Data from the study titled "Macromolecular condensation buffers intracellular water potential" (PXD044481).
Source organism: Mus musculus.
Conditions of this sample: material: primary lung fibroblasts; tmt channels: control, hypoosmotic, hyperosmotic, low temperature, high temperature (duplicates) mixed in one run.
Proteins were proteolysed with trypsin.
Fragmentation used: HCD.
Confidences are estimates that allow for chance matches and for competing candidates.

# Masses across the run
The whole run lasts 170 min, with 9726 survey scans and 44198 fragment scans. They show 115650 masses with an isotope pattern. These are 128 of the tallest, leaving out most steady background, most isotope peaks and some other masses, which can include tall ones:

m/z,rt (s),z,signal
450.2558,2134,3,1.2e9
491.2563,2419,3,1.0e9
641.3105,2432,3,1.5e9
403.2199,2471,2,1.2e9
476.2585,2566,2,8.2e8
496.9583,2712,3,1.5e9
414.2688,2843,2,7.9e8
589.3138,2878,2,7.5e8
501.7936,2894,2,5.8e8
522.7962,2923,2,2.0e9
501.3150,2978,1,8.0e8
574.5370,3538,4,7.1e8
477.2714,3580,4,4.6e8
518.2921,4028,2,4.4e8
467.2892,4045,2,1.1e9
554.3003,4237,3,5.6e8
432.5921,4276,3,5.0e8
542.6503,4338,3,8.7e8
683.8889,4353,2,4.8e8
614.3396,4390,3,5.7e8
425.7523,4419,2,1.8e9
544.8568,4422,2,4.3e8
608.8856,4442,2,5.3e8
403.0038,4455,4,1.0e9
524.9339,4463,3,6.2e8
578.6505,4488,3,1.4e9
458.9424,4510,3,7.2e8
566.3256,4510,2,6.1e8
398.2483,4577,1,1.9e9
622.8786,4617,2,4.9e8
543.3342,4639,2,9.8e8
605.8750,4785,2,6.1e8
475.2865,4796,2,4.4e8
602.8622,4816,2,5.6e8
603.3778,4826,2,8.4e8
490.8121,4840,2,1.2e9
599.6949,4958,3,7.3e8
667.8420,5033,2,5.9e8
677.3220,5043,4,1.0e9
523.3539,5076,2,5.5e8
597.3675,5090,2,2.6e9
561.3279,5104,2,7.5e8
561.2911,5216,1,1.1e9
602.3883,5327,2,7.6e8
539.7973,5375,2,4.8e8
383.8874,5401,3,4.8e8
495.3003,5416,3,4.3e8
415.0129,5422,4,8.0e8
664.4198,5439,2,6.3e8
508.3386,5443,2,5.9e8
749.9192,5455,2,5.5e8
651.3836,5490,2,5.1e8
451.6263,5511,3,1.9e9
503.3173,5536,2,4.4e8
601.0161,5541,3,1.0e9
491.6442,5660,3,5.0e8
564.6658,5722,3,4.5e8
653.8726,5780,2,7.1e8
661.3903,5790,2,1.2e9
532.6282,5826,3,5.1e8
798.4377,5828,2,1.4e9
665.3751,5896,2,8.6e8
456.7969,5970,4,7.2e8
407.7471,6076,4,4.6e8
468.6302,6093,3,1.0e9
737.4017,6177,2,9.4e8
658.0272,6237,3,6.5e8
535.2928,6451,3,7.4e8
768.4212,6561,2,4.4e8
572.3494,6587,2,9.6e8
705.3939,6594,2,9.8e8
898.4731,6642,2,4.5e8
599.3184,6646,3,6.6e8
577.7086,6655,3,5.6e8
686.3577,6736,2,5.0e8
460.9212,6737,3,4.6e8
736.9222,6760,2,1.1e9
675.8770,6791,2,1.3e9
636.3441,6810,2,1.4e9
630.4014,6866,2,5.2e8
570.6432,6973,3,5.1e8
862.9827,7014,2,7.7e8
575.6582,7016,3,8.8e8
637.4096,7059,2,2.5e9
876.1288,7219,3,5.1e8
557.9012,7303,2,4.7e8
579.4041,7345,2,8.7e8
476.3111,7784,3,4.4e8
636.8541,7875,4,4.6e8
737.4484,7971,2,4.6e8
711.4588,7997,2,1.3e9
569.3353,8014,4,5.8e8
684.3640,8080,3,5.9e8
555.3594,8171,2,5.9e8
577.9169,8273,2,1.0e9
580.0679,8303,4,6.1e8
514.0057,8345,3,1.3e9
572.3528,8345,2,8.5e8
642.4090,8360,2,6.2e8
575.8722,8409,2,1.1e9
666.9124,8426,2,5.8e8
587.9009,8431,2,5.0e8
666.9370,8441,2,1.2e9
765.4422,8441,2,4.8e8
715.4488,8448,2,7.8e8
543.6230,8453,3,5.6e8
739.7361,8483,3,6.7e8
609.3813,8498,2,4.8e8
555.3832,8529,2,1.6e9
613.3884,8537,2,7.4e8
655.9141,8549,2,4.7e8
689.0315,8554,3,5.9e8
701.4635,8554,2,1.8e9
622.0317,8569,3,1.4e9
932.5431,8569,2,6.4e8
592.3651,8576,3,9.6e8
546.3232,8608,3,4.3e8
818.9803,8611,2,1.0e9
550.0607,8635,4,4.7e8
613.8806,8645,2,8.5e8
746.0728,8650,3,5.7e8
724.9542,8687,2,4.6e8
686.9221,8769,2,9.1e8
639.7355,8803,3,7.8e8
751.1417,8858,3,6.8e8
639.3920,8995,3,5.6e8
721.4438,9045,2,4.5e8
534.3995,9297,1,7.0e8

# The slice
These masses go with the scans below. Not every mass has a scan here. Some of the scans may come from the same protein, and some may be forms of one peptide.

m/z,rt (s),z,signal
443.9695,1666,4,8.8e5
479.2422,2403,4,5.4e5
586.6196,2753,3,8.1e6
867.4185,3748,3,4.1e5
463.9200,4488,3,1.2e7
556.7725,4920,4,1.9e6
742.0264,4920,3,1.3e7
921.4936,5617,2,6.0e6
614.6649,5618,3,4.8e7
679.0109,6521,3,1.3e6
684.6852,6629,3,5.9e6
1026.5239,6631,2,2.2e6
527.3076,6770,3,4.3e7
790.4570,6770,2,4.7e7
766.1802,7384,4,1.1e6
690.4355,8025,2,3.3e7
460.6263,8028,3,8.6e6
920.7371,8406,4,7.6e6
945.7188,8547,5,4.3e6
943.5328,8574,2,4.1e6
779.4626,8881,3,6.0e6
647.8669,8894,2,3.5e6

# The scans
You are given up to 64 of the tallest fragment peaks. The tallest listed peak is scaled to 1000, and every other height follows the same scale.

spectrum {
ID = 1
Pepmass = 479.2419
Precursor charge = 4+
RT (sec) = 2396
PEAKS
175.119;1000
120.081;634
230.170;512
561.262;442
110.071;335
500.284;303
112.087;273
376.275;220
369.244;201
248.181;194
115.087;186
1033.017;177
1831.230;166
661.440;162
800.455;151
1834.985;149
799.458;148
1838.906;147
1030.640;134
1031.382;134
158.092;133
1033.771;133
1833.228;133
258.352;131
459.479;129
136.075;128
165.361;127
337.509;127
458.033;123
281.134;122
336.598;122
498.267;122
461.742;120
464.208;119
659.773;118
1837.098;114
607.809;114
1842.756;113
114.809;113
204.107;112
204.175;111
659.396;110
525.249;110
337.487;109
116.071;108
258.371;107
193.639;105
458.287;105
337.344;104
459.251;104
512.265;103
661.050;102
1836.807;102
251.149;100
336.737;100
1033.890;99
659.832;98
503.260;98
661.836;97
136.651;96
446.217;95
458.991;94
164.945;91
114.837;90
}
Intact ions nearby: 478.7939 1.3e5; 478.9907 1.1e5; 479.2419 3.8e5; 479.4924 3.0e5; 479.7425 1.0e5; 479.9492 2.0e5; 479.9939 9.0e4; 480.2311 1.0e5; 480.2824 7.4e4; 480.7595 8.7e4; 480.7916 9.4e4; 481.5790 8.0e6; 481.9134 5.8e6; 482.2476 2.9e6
ID: (tmt)-RMFGGSGTSSRPSSN(deam)R
Probability: 0.85
Could also be: -
Assigned peaks: 175.12 y1, 464.21 y4, 561.26 y5, 281.13 y5^2, 446.22 y8^2, 525.25 y10^2, 193.64 b1^2, 461.74 b7^2, 512.27 b8^2, 158.09 y1-17, 500.28 b2-17, 503.26 b8-18^2, 112.09 imm(R-17), 120.08 imm(F), 230.17 whole tag

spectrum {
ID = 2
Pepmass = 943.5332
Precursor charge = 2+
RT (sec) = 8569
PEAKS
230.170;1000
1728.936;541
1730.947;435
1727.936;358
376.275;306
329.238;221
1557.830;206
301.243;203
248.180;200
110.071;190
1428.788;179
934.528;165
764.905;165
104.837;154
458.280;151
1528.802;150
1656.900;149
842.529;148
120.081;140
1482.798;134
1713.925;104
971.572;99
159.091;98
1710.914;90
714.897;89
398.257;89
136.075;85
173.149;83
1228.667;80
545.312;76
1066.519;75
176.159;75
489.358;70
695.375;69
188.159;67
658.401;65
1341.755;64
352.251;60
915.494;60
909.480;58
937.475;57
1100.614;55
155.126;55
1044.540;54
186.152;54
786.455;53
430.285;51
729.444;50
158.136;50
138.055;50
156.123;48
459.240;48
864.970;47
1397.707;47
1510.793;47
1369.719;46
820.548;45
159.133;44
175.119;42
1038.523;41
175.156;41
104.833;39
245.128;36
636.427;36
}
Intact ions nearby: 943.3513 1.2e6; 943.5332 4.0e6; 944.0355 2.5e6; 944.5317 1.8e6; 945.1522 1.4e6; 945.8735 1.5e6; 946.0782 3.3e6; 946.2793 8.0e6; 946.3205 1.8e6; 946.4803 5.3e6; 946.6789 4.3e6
ID: (tmt)-VESLQEEIAFLK(tmt) and a sodium ion in place of a proton (+21.982 Da), position not fixed by the fragments
Probability: 0.90
Could also be: -
Assigned peaks: 376.28 y1, 489.36 y2, 636.43 y3, 820.55 y5, 971.57 y6, 1100.61 y7, 1228.67 y8, 1341.76 y9, 1428.79 y10, 714.90 y10^2, 1557.83 y11, 329.24 b1, 458.28 b2, 545.31 b3, 658.40 b4, 786.46 b5, 915.49 b6, 1066.52 b7, 1397.71 b10, 1510.79 b11, 301.24 a1, 430.29 a2, 1038.52 a7, 1369.72 a10, 1482.80 a11, 934.53 p-18^2, 120.08 imm(F), 230.17 whole tag

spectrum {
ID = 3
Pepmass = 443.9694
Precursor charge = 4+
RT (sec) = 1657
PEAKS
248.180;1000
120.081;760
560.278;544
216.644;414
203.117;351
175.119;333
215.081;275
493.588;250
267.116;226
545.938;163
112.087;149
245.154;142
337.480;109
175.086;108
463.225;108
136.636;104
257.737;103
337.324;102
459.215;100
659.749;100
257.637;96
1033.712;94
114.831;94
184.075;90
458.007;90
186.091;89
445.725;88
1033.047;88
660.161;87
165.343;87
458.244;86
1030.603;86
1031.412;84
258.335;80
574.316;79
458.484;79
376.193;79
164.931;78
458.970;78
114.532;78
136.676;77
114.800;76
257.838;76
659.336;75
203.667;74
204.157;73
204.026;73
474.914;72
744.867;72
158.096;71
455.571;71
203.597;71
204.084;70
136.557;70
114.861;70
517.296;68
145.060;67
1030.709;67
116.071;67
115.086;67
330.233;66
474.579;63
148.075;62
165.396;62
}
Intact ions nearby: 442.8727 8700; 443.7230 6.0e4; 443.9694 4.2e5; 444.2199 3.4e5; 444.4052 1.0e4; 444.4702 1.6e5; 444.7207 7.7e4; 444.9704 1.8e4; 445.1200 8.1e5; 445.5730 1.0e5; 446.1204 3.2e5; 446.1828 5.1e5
ID: (tmt)-M(ox)FGGSGTSSRPSSNR
Probability: 0.90
Could also be: -
Assigned peaks: 175.12 y1, 376.19 y3, 463.23 y4, 560.28 y5, 445.73 y8^2, 517.30 b3-64, 574.32 b4-64, 112.09 imm(R-17), 120.08 imm(F)

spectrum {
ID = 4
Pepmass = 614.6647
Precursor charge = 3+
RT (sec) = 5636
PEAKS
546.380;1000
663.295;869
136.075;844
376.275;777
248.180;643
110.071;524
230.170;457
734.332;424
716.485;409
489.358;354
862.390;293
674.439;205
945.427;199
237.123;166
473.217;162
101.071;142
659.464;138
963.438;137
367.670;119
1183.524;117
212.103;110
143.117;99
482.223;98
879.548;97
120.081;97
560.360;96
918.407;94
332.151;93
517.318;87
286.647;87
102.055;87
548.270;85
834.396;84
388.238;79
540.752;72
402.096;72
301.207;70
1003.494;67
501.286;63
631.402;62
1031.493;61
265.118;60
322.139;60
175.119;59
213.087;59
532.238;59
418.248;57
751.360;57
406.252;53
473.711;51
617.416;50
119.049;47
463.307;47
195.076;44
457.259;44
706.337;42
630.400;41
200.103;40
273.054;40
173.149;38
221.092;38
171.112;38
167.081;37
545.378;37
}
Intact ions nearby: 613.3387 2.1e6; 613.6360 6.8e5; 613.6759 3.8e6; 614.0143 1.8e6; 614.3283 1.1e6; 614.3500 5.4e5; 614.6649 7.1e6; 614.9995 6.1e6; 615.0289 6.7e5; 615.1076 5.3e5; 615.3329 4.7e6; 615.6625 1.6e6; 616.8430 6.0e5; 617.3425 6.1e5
ID: (tmt)-ASC(cam)DAQTYGIGLK(tmt)
Probability: 0.99
Could also be: -
Assigned peaks: 376.28 y1, 489.36 y2, 546.38 y3, 659.46 y4, 716.49 y5, 879.55 y6, 301.21 b1, 388.24 b2, 548.27 b3, 663.30 b4, 734.33 b5, 862.39 b6, 963.44 b7, 1183.52 b9, 945.43 b7-18, 706.34 a5, 834.40 a6, 143.12 internal GI-28, 171.11 internal GI, 200.10 internal AQ, 221.09 internal YG, 237.12 internal TY-28, 265.12 internal TY, 322.14 internal TYG, 101.07 imm(Q), 136.08 imm(Y), 230.17 whole tag

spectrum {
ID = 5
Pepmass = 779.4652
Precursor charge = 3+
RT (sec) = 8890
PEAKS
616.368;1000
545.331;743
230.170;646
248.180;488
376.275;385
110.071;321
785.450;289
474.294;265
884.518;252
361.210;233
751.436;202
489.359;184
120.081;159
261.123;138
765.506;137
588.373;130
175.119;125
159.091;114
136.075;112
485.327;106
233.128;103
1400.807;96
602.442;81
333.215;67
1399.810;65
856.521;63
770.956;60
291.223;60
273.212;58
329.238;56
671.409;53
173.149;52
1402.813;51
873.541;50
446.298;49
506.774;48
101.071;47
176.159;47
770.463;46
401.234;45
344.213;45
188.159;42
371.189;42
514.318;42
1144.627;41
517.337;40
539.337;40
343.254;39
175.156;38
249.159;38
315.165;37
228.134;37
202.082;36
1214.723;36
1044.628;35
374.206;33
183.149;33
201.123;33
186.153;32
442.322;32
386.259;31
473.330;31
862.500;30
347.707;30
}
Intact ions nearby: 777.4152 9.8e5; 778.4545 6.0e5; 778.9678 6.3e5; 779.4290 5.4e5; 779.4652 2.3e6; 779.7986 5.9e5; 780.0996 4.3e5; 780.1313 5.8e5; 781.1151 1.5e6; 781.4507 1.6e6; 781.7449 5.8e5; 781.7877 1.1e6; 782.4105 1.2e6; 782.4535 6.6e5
ID: (tmt)-VGVWNVPYISNIYLIK(tmt)
Probability: 0.99
Could also be: -
Assigned peaks: 376.28 y1, 489.36 y2, 602.44 y3, 765.51 y4, 329.24 b1, 386.26 b2, 485.33 b3, 671.41 b4, 785.45 b5, 884.52 b6, 1144.63 b8, 856.52 a6, 315.17 internal ISN, 374.21 internal PYI, 136.08 imm(Y), 159.09 imm(W), 230.17 whole tag

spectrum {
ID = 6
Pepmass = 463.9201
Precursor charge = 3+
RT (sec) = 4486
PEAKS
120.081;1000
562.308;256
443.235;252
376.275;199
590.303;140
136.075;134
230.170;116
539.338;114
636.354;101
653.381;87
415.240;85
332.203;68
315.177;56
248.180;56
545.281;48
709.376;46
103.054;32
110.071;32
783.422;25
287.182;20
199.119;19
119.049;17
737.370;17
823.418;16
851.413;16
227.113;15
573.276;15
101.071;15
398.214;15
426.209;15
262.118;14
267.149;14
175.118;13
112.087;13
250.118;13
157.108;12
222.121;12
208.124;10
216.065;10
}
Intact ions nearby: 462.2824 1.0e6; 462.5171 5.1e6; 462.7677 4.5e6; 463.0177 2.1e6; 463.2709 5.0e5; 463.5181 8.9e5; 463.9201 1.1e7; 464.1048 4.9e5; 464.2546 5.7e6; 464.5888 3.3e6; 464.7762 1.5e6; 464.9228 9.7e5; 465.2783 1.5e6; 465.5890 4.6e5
ID: RSAQFFNYK(tmt)
Probability: 0.99
Could also be: -
Assigned peaks: 376.28 y1, 539.34 y2, 653.38 y3, 315.18 b3, 443.24 b4, 222.12 b4^2, 590.30 b5, 737.37 b6, 851.41 b7, 426.21 b7^2, 636.35 y3-17, 783.42 y4-17, 227.11 b2-17, 573.28 b5-17, 287.18 a3, 415.24 a4, 562.31 a5, 709.38 a6, 823.42 a7, 262.12 internal FN, 101.07 imm(Q), 112.09 imm(R-17), 120.08 imm(F), 136.08 imm(Y), 230.17 whole tag

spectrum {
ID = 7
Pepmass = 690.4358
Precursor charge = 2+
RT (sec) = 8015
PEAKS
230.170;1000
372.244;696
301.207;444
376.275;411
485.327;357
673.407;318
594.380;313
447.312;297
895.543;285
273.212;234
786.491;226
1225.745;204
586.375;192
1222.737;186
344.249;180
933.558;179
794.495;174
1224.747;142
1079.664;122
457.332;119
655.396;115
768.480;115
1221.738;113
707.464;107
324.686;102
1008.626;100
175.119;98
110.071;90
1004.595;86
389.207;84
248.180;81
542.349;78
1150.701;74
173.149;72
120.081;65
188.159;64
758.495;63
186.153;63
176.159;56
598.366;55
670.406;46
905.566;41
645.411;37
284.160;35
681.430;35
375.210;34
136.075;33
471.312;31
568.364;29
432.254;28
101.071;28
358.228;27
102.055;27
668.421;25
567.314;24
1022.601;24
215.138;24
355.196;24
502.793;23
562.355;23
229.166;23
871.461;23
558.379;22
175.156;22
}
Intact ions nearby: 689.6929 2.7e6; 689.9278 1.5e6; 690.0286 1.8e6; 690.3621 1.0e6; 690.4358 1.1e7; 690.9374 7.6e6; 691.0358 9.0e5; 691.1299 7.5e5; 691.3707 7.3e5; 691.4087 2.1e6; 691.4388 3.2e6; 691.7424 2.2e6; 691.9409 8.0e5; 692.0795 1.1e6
ID: (tmt)-AAM(ox)GK(tmt)AK(tmt)
Probability: 0.90
Could also be: -
Assigned peaks: 376.28 y1, 447.31 y2, 1008.63 y5, 1079.66 y6, 301.21 b1, 372.24 b2, 933.56 b5, 1004.60 b6, 273.21 a1, 344.25 a2, 905.57 a5, 681.43 p-18^2, 230.17 whole tag

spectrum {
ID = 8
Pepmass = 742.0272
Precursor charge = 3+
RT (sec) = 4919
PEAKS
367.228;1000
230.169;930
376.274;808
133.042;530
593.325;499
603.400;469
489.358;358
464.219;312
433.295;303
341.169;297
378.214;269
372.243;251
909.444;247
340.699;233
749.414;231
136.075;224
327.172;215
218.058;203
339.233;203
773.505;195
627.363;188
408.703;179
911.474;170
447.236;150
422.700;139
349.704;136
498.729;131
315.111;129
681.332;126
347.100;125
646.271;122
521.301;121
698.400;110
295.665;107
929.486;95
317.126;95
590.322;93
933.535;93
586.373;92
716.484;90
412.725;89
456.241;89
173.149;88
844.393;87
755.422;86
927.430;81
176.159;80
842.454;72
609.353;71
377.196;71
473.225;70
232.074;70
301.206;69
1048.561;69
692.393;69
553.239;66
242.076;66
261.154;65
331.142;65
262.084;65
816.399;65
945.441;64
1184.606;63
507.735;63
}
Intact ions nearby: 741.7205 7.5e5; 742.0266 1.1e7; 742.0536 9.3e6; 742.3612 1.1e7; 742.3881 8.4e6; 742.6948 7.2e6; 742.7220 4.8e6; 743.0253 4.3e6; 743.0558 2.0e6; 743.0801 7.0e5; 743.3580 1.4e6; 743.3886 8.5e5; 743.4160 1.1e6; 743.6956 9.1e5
ID: (tmt)-HPGC(cam)YTC(cam)ADC(cam)GLNLK(tmt)
Probability: 0.99
Could also be: -
Assigned peaks: 376.27 y1, 489.36 y2, 603.40 y3, 716.48 y4, 773.51 y5, 933.54 y6, 1048.56 y7, 367.23 b1, 521.30 b3, 261.15 b3^2, 681.33 b4, 341.17 b4^2, 844.39 b5, 422.70 b5^2, 945.44 b6, 473.23 b6^2, 553.24 b7^2, 646.27 b9^2, 586.37 y3-17, 927.43 b6-18, 464.22 b6-18^2, 339.23 a1, 816.40 a5, 218.06 internal GC(cam), 232.07 internal C(cam)A, 262.08 internal TC(cam), 315.11 internal PGC(cam), 331.14 internal C(cam)GL, 347.10 internal C(cam)AD, 133.04 imm(C(cam)), 136.08 imm(Y), 230.17 whole tag

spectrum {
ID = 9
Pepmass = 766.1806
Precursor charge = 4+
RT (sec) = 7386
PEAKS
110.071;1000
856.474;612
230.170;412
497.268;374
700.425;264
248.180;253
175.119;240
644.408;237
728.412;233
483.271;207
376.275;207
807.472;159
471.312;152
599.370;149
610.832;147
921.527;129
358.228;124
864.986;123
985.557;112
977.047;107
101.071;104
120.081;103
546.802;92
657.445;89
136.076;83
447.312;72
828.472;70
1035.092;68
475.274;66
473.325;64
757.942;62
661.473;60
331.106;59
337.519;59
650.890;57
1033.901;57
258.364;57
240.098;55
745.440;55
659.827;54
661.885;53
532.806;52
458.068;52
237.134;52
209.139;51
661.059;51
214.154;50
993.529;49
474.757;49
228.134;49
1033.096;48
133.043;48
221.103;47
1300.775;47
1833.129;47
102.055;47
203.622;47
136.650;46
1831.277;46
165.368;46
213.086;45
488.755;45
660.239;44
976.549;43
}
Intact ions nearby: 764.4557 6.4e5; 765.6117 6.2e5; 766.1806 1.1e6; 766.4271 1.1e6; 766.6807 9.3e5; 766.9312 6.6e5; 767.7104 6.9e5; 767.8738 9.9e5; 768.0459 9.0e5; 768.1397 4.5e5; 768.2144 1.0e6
ID: (tmt)-QIQEQHVQIDVDVSK(tmt)PDLTAALR
Probability: 0.99
Could also be: -
Assigned peaks: 175.12 y1, 644.41 y6, 1300.78 y10, 650.89 y10^2, 700.43 y11^2, 757.94 y12^2, 807.47 y13^2, 864.99 y14^2, 921.53 y15^2, 985.56 y16^2, 1035.09 y17^2, 358.23 b1, 471.31 b2, 599.37 b3, 728.41 b4, 856.47 b5, 993.53 b6, 497.27 b6^2, 546.80 b7^2, 610.83 b8^2, 976.55 y16-18^2, 977.05 y16-17^2, 488.76 b6-17^2, 828.47 a5, 209.14 internal HV-28, 213.09 internal PD, 228.13 internal VQ, 237.13 internal HV, 101.07 imm(Q), 102.06 imm(E), 110.07 imm(H), 230.17 whole tag

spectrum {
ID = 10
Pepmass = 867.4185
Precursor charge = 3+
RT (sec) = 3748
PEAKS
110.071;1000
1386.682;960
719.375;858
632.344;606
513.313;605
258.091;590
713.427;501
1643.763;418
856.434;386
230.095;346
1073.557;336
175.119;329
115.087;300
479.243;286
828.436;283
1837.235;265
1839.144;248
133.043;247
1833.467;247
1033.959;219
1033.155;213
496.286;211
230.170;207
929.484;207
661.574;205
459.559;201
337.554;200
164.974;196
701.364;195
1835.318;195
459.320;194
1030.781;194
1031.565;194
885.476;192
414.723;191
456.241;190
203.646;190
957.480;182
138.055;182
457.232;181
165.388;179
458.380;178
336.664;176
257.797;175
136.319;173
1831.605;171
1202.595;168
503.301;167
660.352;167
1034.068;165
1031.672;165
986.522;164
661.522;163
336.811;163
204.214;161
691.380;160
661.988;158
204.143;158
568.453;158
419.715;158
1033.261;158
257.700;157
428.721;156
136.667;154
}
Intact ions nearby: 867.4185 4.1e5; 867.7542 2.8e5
ID: (tmt)-SVSESHTPC(cam)PSESTGDTVPLQR
Probability: 0.99
Could also be: -
Assigned peaks: 175.12 y1, 513.31 y4, 713.43 y6, 885.48 y8, 986.52 y9, 1073.56 y10, 1202.60 y11, 1386.68 y13, 1643.76 y15, 503.30 b3, 632.34 b4, 719.38 b5, 856.43 b6, 428.72 b6^2, 957.48 b7, 479.24 b7^2, 496.29 y4-17, 701.36 b5-18, 419.72 b6-18^2, 691.38 a5, 828.44 a6, 929.48 a7, 230.10 internal PC(cam)-28, 258.09 internal PC(cam), 110.07 imm(H), 133.04 imm(C(cam)), 230.17 whole tag

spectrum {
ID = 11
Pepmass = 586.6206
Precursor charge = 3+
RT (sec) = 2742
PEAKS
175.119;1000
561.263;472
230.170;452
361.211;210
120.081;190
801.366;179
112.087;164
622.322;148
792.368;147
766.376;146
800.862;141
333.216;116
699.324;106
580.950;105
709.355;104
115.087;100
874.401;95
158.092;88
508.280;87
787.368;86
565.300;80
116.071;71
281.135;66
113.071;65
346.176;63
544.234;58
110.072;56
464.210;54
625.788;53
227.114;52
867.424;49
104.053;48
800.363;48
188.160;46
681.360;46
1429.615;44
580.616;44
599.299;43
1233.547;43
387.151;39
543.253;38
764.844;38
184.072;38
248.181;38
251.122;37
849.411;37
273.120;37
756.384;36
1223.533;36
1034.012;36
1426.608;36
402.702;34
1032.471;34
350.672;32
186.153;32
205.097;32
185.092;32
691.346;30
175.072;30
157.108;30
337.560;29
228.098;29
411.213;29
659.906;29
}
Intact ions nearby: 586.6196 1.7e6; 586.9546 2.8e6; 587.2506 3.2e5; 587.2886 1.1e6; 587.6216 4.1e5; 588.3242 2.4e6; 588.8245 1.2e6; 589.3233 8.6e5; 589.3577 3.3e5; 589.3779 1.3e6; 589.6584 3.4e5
Relative to scan 1, the neutral mass is about 156.10 Da lighter. Shared peaks include scan 1's y1, y4, y5 and y5^2.
ID: (tmt)-MFGGSGTSSRPSSN(deam)R
Probability: 0.99
Could also be: -
Assigned peaks: 175.12 y1, 464.21 y4, 561.26 y5, 281.14 y5^2, 402.70 y7^2, 625.79 y13^2, 699.32 y14^2, 361.21 b1, 508.28 b2, 565.30 b3, 622.32 b4, 709.36 b5, 766.38 b6, 867.42 b7, 599.30 b10^2, 691.35 b12^2, 792.37 b14^2, 157.11 y1-18, 158.09 y1-17, 273.12 y2-17, 543.25 y5-18, 544.23 y5-17, 350.67 y6-17^2, 787.37 y7-17, 874.40 y8-17, 1032.47 y10-17, 1233.55 y13-17, 849.41 b7-18, 333.22 a1, 681.36 a5, 580.62 p-18^3, 175.07 internal SS, 185.09 internal PS, 205.10 internal FG, 387.15 internal PSSN(deam), 104.05 imm(M), 112.09 imm(R-17), 120.08 imm(F), 230.17 whole tag

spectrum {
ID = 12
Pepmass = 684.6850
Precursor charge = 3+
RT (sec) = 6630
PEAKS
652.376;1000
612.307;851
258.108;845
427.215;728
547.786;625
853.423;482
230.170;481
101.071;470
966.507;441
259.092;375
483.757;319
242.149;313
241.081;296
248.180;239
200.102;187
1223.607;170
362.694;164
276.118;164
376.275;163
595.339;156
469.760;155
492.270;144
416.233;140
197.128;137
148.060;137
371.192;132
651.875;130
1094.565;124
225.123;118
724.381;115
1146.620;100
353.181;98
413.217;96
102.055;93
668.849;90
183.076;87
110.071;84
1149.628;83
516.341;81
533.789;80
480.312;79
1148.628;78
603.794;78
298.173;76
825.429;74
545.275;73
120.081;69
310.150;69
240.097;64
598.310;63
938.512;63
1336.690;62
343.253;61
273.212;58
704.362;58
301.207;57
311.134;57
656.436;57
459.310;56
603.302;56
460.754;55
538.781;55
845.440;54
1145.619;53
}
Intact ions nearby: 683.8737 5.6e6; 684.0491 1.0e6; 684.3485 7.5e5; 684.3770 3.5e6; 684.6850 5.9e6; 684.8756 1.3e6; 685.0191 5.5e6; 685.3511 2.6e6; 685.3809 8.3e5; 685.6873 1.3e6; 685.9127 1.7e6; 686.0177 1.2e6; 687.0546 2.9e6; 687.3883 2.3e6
ID: (tmt)-LHDEEIQELQAQIQE
Probability: 0.99
Could also be: -
Assigned peaks: 148.06 y1, 276.12 y2, 343.25 b1, 480.31 b2, 595.34 b3, 298.17 b3^2, 724.38 b4, 362.69 b4^2, 853.42 b5, 427.22 b5^2, 966.51 b6, 483.76 b6^2, 1094.57 b7, 547.79 b7^2, 1223.61 b8, 612.31 b8^2, 1336.69 b9, 668.85 b9^2, 258.11 y2-18, 259.09 y2-17, 371.19 y3-18, 538.78 b7-18^2, 603.30 b8-18^2, 603.79 b8-17^2, 825.43 a5, 938.51 a6, 200.10 internal QA, 242.15 internal IQ, 101.07 imm(Q), 102.06 imm(E), 110.07 imm(H), 230.17 whole tag

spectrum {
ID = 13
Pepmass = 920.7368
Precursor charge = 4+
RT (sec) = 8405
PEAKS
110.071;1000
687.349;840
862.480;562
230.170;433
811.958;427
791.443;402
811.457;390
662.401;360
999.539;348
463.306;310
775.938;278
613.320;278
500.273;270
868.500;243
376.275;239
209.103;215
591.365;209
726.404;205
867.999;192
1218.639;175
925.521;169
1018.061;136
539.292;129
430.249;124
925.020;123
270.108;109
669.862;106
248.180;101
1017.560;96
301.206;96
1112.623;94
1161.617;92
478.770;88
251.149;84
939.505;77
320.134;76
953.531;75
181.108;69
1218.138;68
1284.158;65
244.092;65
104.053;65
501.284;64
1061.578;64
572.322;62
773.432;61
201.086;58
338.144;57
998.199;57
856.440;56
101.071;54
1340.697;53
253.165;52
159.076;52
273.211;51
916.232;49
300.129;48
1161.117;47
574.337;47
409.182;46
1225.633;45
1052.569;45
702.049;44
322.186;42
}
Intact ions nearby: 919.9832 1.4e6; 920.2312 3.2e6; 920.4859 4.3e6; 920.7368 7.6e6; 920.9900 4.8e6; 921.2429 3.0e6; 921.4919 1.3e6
ID: (tmt)-AEAADLRPGDIIVAINGQSAENMLHAEAQSK(tmt) picked at isotope +2
Probability: 0.70
Could also be: (tmt)-AEAADLRPGDIIVAINGQSAEN(deam)MLHAEAQSK(tmt) picked at isotope +1 (0.25)
Deamidation and a 13C precursor both add about 1 Da.
Assigned peaks for the leading candidate: 376.28 y1, 463.31 y2, 591.37 y3, 662.40 y4, 791.44 y5, 862.48 y6, 999.54 y7, 500.27 y7^2, 1112.62 y8, 301.21 b1, 430.25 b2, 501.28 b3, 572.32 b4, 687.35 b5, 478.77 b7^2, 1225.63 b10, 613.32 b10^2, 669.86 b11^2, 726.40 b12^2, 775.94 b13^2, 811.46 b14^2, 868.00 b15^2, 925.02 b16^2, 953.53 b17^2, 1017.56 b18^2, 1161.12 b21^2, 1218.14 b22^2, 574.34 y3-17, 773.43 y5-18, 1218.64 y21-17^2, 1052.57 b19-17^2, 273.21 a1, 159.08 internal SA, 181.11 internal HA-28, 201.09 internal EA, 209.10 internal HA, 244.09 internal EN, 251.15 internal LH, 270.11 internal PGD, 300.13 internal NGQ, 320.13 internal HAE-18, 322.19 internal LHA, 338.14 internal HAE, 409.18 internal HAEA, 101.07 imm(Q), 104.05 imm(M), 110.07 imm(H), 230.17 whole tag, 811.96 b14^2 isotope, 868.50 b15^2 isotope, 925.52 b16^2 isotope, 1018.06 b18^2 isotope, 1161.62 b21^2 isotope

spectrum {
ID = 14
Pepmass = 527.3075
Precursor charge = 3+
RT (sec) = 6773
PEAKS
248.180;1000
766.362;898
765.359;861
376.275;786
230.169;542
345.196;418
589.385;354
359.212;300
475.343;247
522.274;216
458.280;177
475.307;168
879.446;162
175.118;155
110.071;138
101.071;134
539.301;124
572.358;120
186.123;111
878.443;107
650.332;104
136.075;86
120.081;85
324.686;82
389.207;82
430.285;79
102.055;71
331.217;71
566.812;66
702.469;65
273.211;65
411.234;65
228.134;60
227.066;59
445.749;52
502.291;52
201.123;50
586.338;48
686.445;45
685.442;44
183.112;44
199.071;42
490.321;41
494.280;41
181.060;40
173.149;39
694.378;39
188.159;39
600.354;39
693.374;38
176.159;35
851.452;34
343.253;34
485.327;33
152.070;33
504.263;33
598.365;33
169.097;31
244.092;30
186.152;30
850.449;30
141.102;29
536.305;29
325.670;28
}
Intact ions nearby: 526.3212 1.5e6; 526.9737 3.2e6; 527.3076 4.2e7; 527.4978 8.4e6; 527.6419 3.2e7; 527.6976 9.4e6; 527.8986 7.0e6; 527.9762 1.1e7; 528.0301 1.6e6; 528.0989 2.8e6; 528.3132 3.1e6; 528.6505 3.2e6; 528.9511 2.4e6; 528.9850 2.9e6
ID: (tmt)-EYQDLLNVK(tmt)
Probability: 0.99
Could also be: -
Assigned peaks: 376.28 y1, 475.34 y2, 589.39 y3, 702.47 y4, 359.21 b1, 522.27 b2, 650.33 b3, 765.36 b4, 878.44 b5, 572.36 y3-17, 685.44 y4-17, 504.26 b2-18, 331.22 a1, 494.28 a2, 850.45 a5, 101.07 imm(Q), 102.06 imm(E), 136.08 imm(Y), 230.17 whole tag

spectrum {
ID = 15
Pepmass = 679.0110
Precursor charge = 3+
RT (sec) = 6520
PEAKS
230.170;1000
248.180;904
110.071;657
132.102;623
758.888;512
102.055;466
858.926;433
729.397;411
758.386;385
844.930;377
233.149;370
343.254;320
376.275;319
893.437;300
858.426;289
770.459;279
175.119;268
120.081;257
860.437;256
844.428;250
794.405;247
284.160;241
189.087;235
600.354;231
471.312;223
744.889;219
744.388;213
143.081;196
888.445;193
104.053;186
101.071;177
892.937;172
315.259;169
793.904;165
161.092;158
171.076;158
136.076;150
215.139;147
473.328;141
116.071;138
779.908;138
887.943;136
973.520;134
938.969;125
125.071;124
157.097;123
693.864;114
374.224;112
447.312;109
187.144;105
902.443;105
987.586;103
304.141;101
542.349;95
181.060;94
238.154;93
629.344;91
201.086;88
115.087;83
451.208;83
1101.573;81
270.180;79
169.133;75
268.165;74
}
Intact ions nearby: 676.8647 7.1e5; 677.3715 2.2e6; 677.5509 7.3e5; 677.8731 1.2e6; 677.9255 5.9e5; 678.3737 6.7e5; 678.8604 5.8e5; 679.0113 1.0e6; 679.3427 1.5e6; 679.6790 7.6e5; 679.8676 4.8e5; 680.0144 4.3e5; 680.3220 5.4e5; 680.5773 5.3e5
ID: (tmt)-LQEEMLQREEAESTL
Probability: 0.99
Could also be: -
Assigned peaks: 132.10 y1, 233.15 y2, 343.25 b1, 471.31 b2, 600.35 b3, 729.40 b4, 860.44 b5, 973.52 b6, 1101.57 b7, 629.34 b8^2, 693.86 b9^2, 758.39 b10^2, 793.90 b11^2, 858.43 b12^2, 215.14 y2-18, 892.94 b13-18^2, 315.26 a1, 101.07 imm(Q), 102.06 imm(E), 104.05 imm(M), 230.17 whole tag, 758.89 b10^2 isotope, 794.41 b11^2 isotope, 858.93 b12^2 isotope, 893.44 b13-18^2 isotope

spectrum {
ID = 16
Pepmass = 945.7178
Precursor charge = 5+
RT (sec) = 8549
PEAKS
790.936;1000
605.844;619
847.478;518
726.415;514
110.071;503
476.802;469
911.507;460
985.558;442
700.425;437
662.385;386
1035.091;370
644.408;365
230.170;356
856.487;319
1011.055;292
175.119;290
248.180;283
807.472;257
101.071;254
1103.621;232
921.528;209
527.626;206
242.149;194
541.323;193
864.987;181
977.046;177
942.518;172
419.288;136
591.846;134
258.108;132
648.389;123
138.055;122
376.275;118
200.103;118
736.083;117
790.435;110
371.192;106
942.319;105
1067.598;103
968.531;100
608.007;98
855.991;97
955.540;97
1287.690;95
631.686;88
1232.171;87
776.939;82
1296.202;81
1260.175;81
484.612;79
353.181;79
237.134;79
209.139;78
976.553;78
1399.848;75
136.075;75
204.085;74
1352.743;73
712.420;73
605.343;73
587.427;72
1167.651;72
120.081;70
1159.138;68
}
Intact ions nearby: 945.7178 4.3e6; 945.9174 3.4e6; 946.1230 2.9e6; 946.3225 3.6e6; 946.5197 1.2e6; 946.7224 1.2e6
Compared with scan 9, this peptide measures about 1662.86 Da heavier. Shared peaks include scan 9's y1, y6, y11^2, y13^2, y14^2, y15^2, y16^2 and y17^2.
ID: (tmt)-K(tmt)LHDEEIQELQAQIQEQHVQIDVDVSK(tmt)PDLTAALR
Probability: 0.99
Could also be: -
Assigned peaks: 175.12 y1, 644.41 y6, 856.49 y8, 1399.85 y11, 700.43 y11^2, 807.47 y13^2, 864.99 y14^2, 921.53 y15^2, 985.56 y16^2, 1035.09 y17^2, 1103.62 y18^2, 736.08 y18^3, 1167.65 y19^2, 1232.17 y20^2, 1296.20 y21^2, 1352.74 y22^2, 968.53 y24^3, 587.43 b1, 419.29 b3^2, 476.80 b4^2, 541.32 b5^2, 605.84 b6^2, 662.39 b7^2, 726.42 b8^2, 484.61 b8^3, 790.94 b9^2, 527.63 b9^3, 847.48 b10^2, 911.51 b11^2, 608.01 b11^3, 631.69 b12^3, 1011.06 b13^2, 1067.60 b14^2, 1260.18 b17^2, 976.55 y16-18^2, 977.05 y16-17^2, 1159.14 y19-17^2, 1287.69 y21-17^2, 942.32 p-17^5, 200.10 internal QA, 209.14 internal HV-28, 237.13 internal HV, 242.15 internal IQ, 258.11 internal QE, 353.18 internal EIQ-18, 371.19 internal EIQ, 101.07 imm(Q), 110.07 imm(H), 230.17 whole tag, 942.52 p-17^5 isotope

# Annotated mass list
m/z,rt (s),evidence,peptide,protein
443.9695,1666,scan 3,(tmt)-M(ox)FGGSGTSSRPSSNR,Vim
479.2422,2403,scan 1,(tmt)-RMFGGSGTSSRPSSN(deam)R,Vim
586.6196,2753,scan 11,(tmt)-MFGGSGTSSRPSSN(deam)R,Vim
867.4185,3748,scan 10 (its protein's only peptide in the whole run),(tmt)-SVSESHTPC(cam)PSESTGDTVPLQR,Tbc1d22a (rests on one peptide)
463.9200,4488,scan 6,RSAQFFNYK(tmt),Plod1
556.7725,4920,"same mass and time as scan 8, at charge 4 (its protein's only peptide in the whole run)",(tmt)-HPGC(cam)YTC(cam)ADC(cam)GLNLK(tmt),Pdlim2 (rests on one peptide)
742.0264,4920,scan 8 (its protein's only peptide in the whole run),(tmt)-HPGC(cam)YTC(cam)ADC(cam)GLNLK(tmt),Pdlim2 (rests on one peptide)
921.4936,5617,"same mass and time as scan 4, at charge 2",(tmt)-ASC(cam)DAQTYGIGLK(tmt),Etfdh
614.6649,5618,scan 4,(tmt)-ASC(cam)DAQTYGIGLK(tmt),Etfdh
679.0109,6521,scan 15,(tmt)-LQEEMLQREEAESTL,Vim
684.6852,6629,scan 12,(tmt)-LHDEEIQELQAQIQE,Vim
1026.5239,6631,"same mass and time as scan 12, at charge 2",(tmt)-LHDEEIQELQAQIQE,Vim
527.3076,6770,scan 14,(tmt)-EYQDLLNVK(tmt),Vim (or a close relative)
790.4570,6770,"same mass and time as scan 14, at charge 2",(tmt)-EYQDLLNVK(tmt),Vim (or a close relative)
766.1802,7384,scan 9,(tmt)-QIQEQHVQIDVDVSK(tmt)PDLTAALR,Vim
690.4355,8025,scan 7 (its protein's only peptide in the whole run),(tmt)-AAM(ox)GK(tmt)AK(tmt),Strc (rests on one peptide)
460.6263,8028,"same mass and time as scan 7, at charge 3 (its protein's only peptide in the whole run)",(tmt)-AAM(ox)GK(tmt)AK(tmt),Strc (rests on one peptide)
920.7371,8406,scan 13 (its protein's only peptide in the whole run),(tmt)-AEAADLRPGDIIVAINGQSAENMLHAEAQSK(tmt) picked at isotope +2 (uncertain),Pdlim2 (rests on one peptide)
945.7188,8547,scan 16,(tmt)-K(tmt)LHDEEIQELQAQIQEQHVQIDVDVSK(tmt)PDLTAALR,Vim
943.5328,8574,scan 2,"(tmt)-VESLQEEIAFLK(tmt) plus a sodium ion in place of a proton (+21.982 Da), site not determined",Vim
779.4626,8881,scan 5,(tmt)-VGVWNVPYISNIYLIK(tmt),Plod1
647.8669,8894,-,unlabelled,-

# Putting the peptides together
- Scans 1, 2, 3, 9, 11, 12, 14, 15 and 16: 8 peptides of Vimentin (Vim, P20152). These scans cover residues 13-28, 189-203, 224-270 and 382-390 of its 466 residues. 1 of the peptides could also come from a close relative.
- Scans 5 and 6: 2 peptides of Procollagen-lysine,2-oxoglutarate 5-dioxygenase 1 (Plod1, Q9R0E2). These scans cover residues 46-54 and 444-459 of its 728 residues.
- Scans 8 and 13: 2 peptides of PDZ and LIM domain protein 2 (Pdlim2, Q8R1G6). These scans cover residues 38-68 and 304-318 of its 349 residues.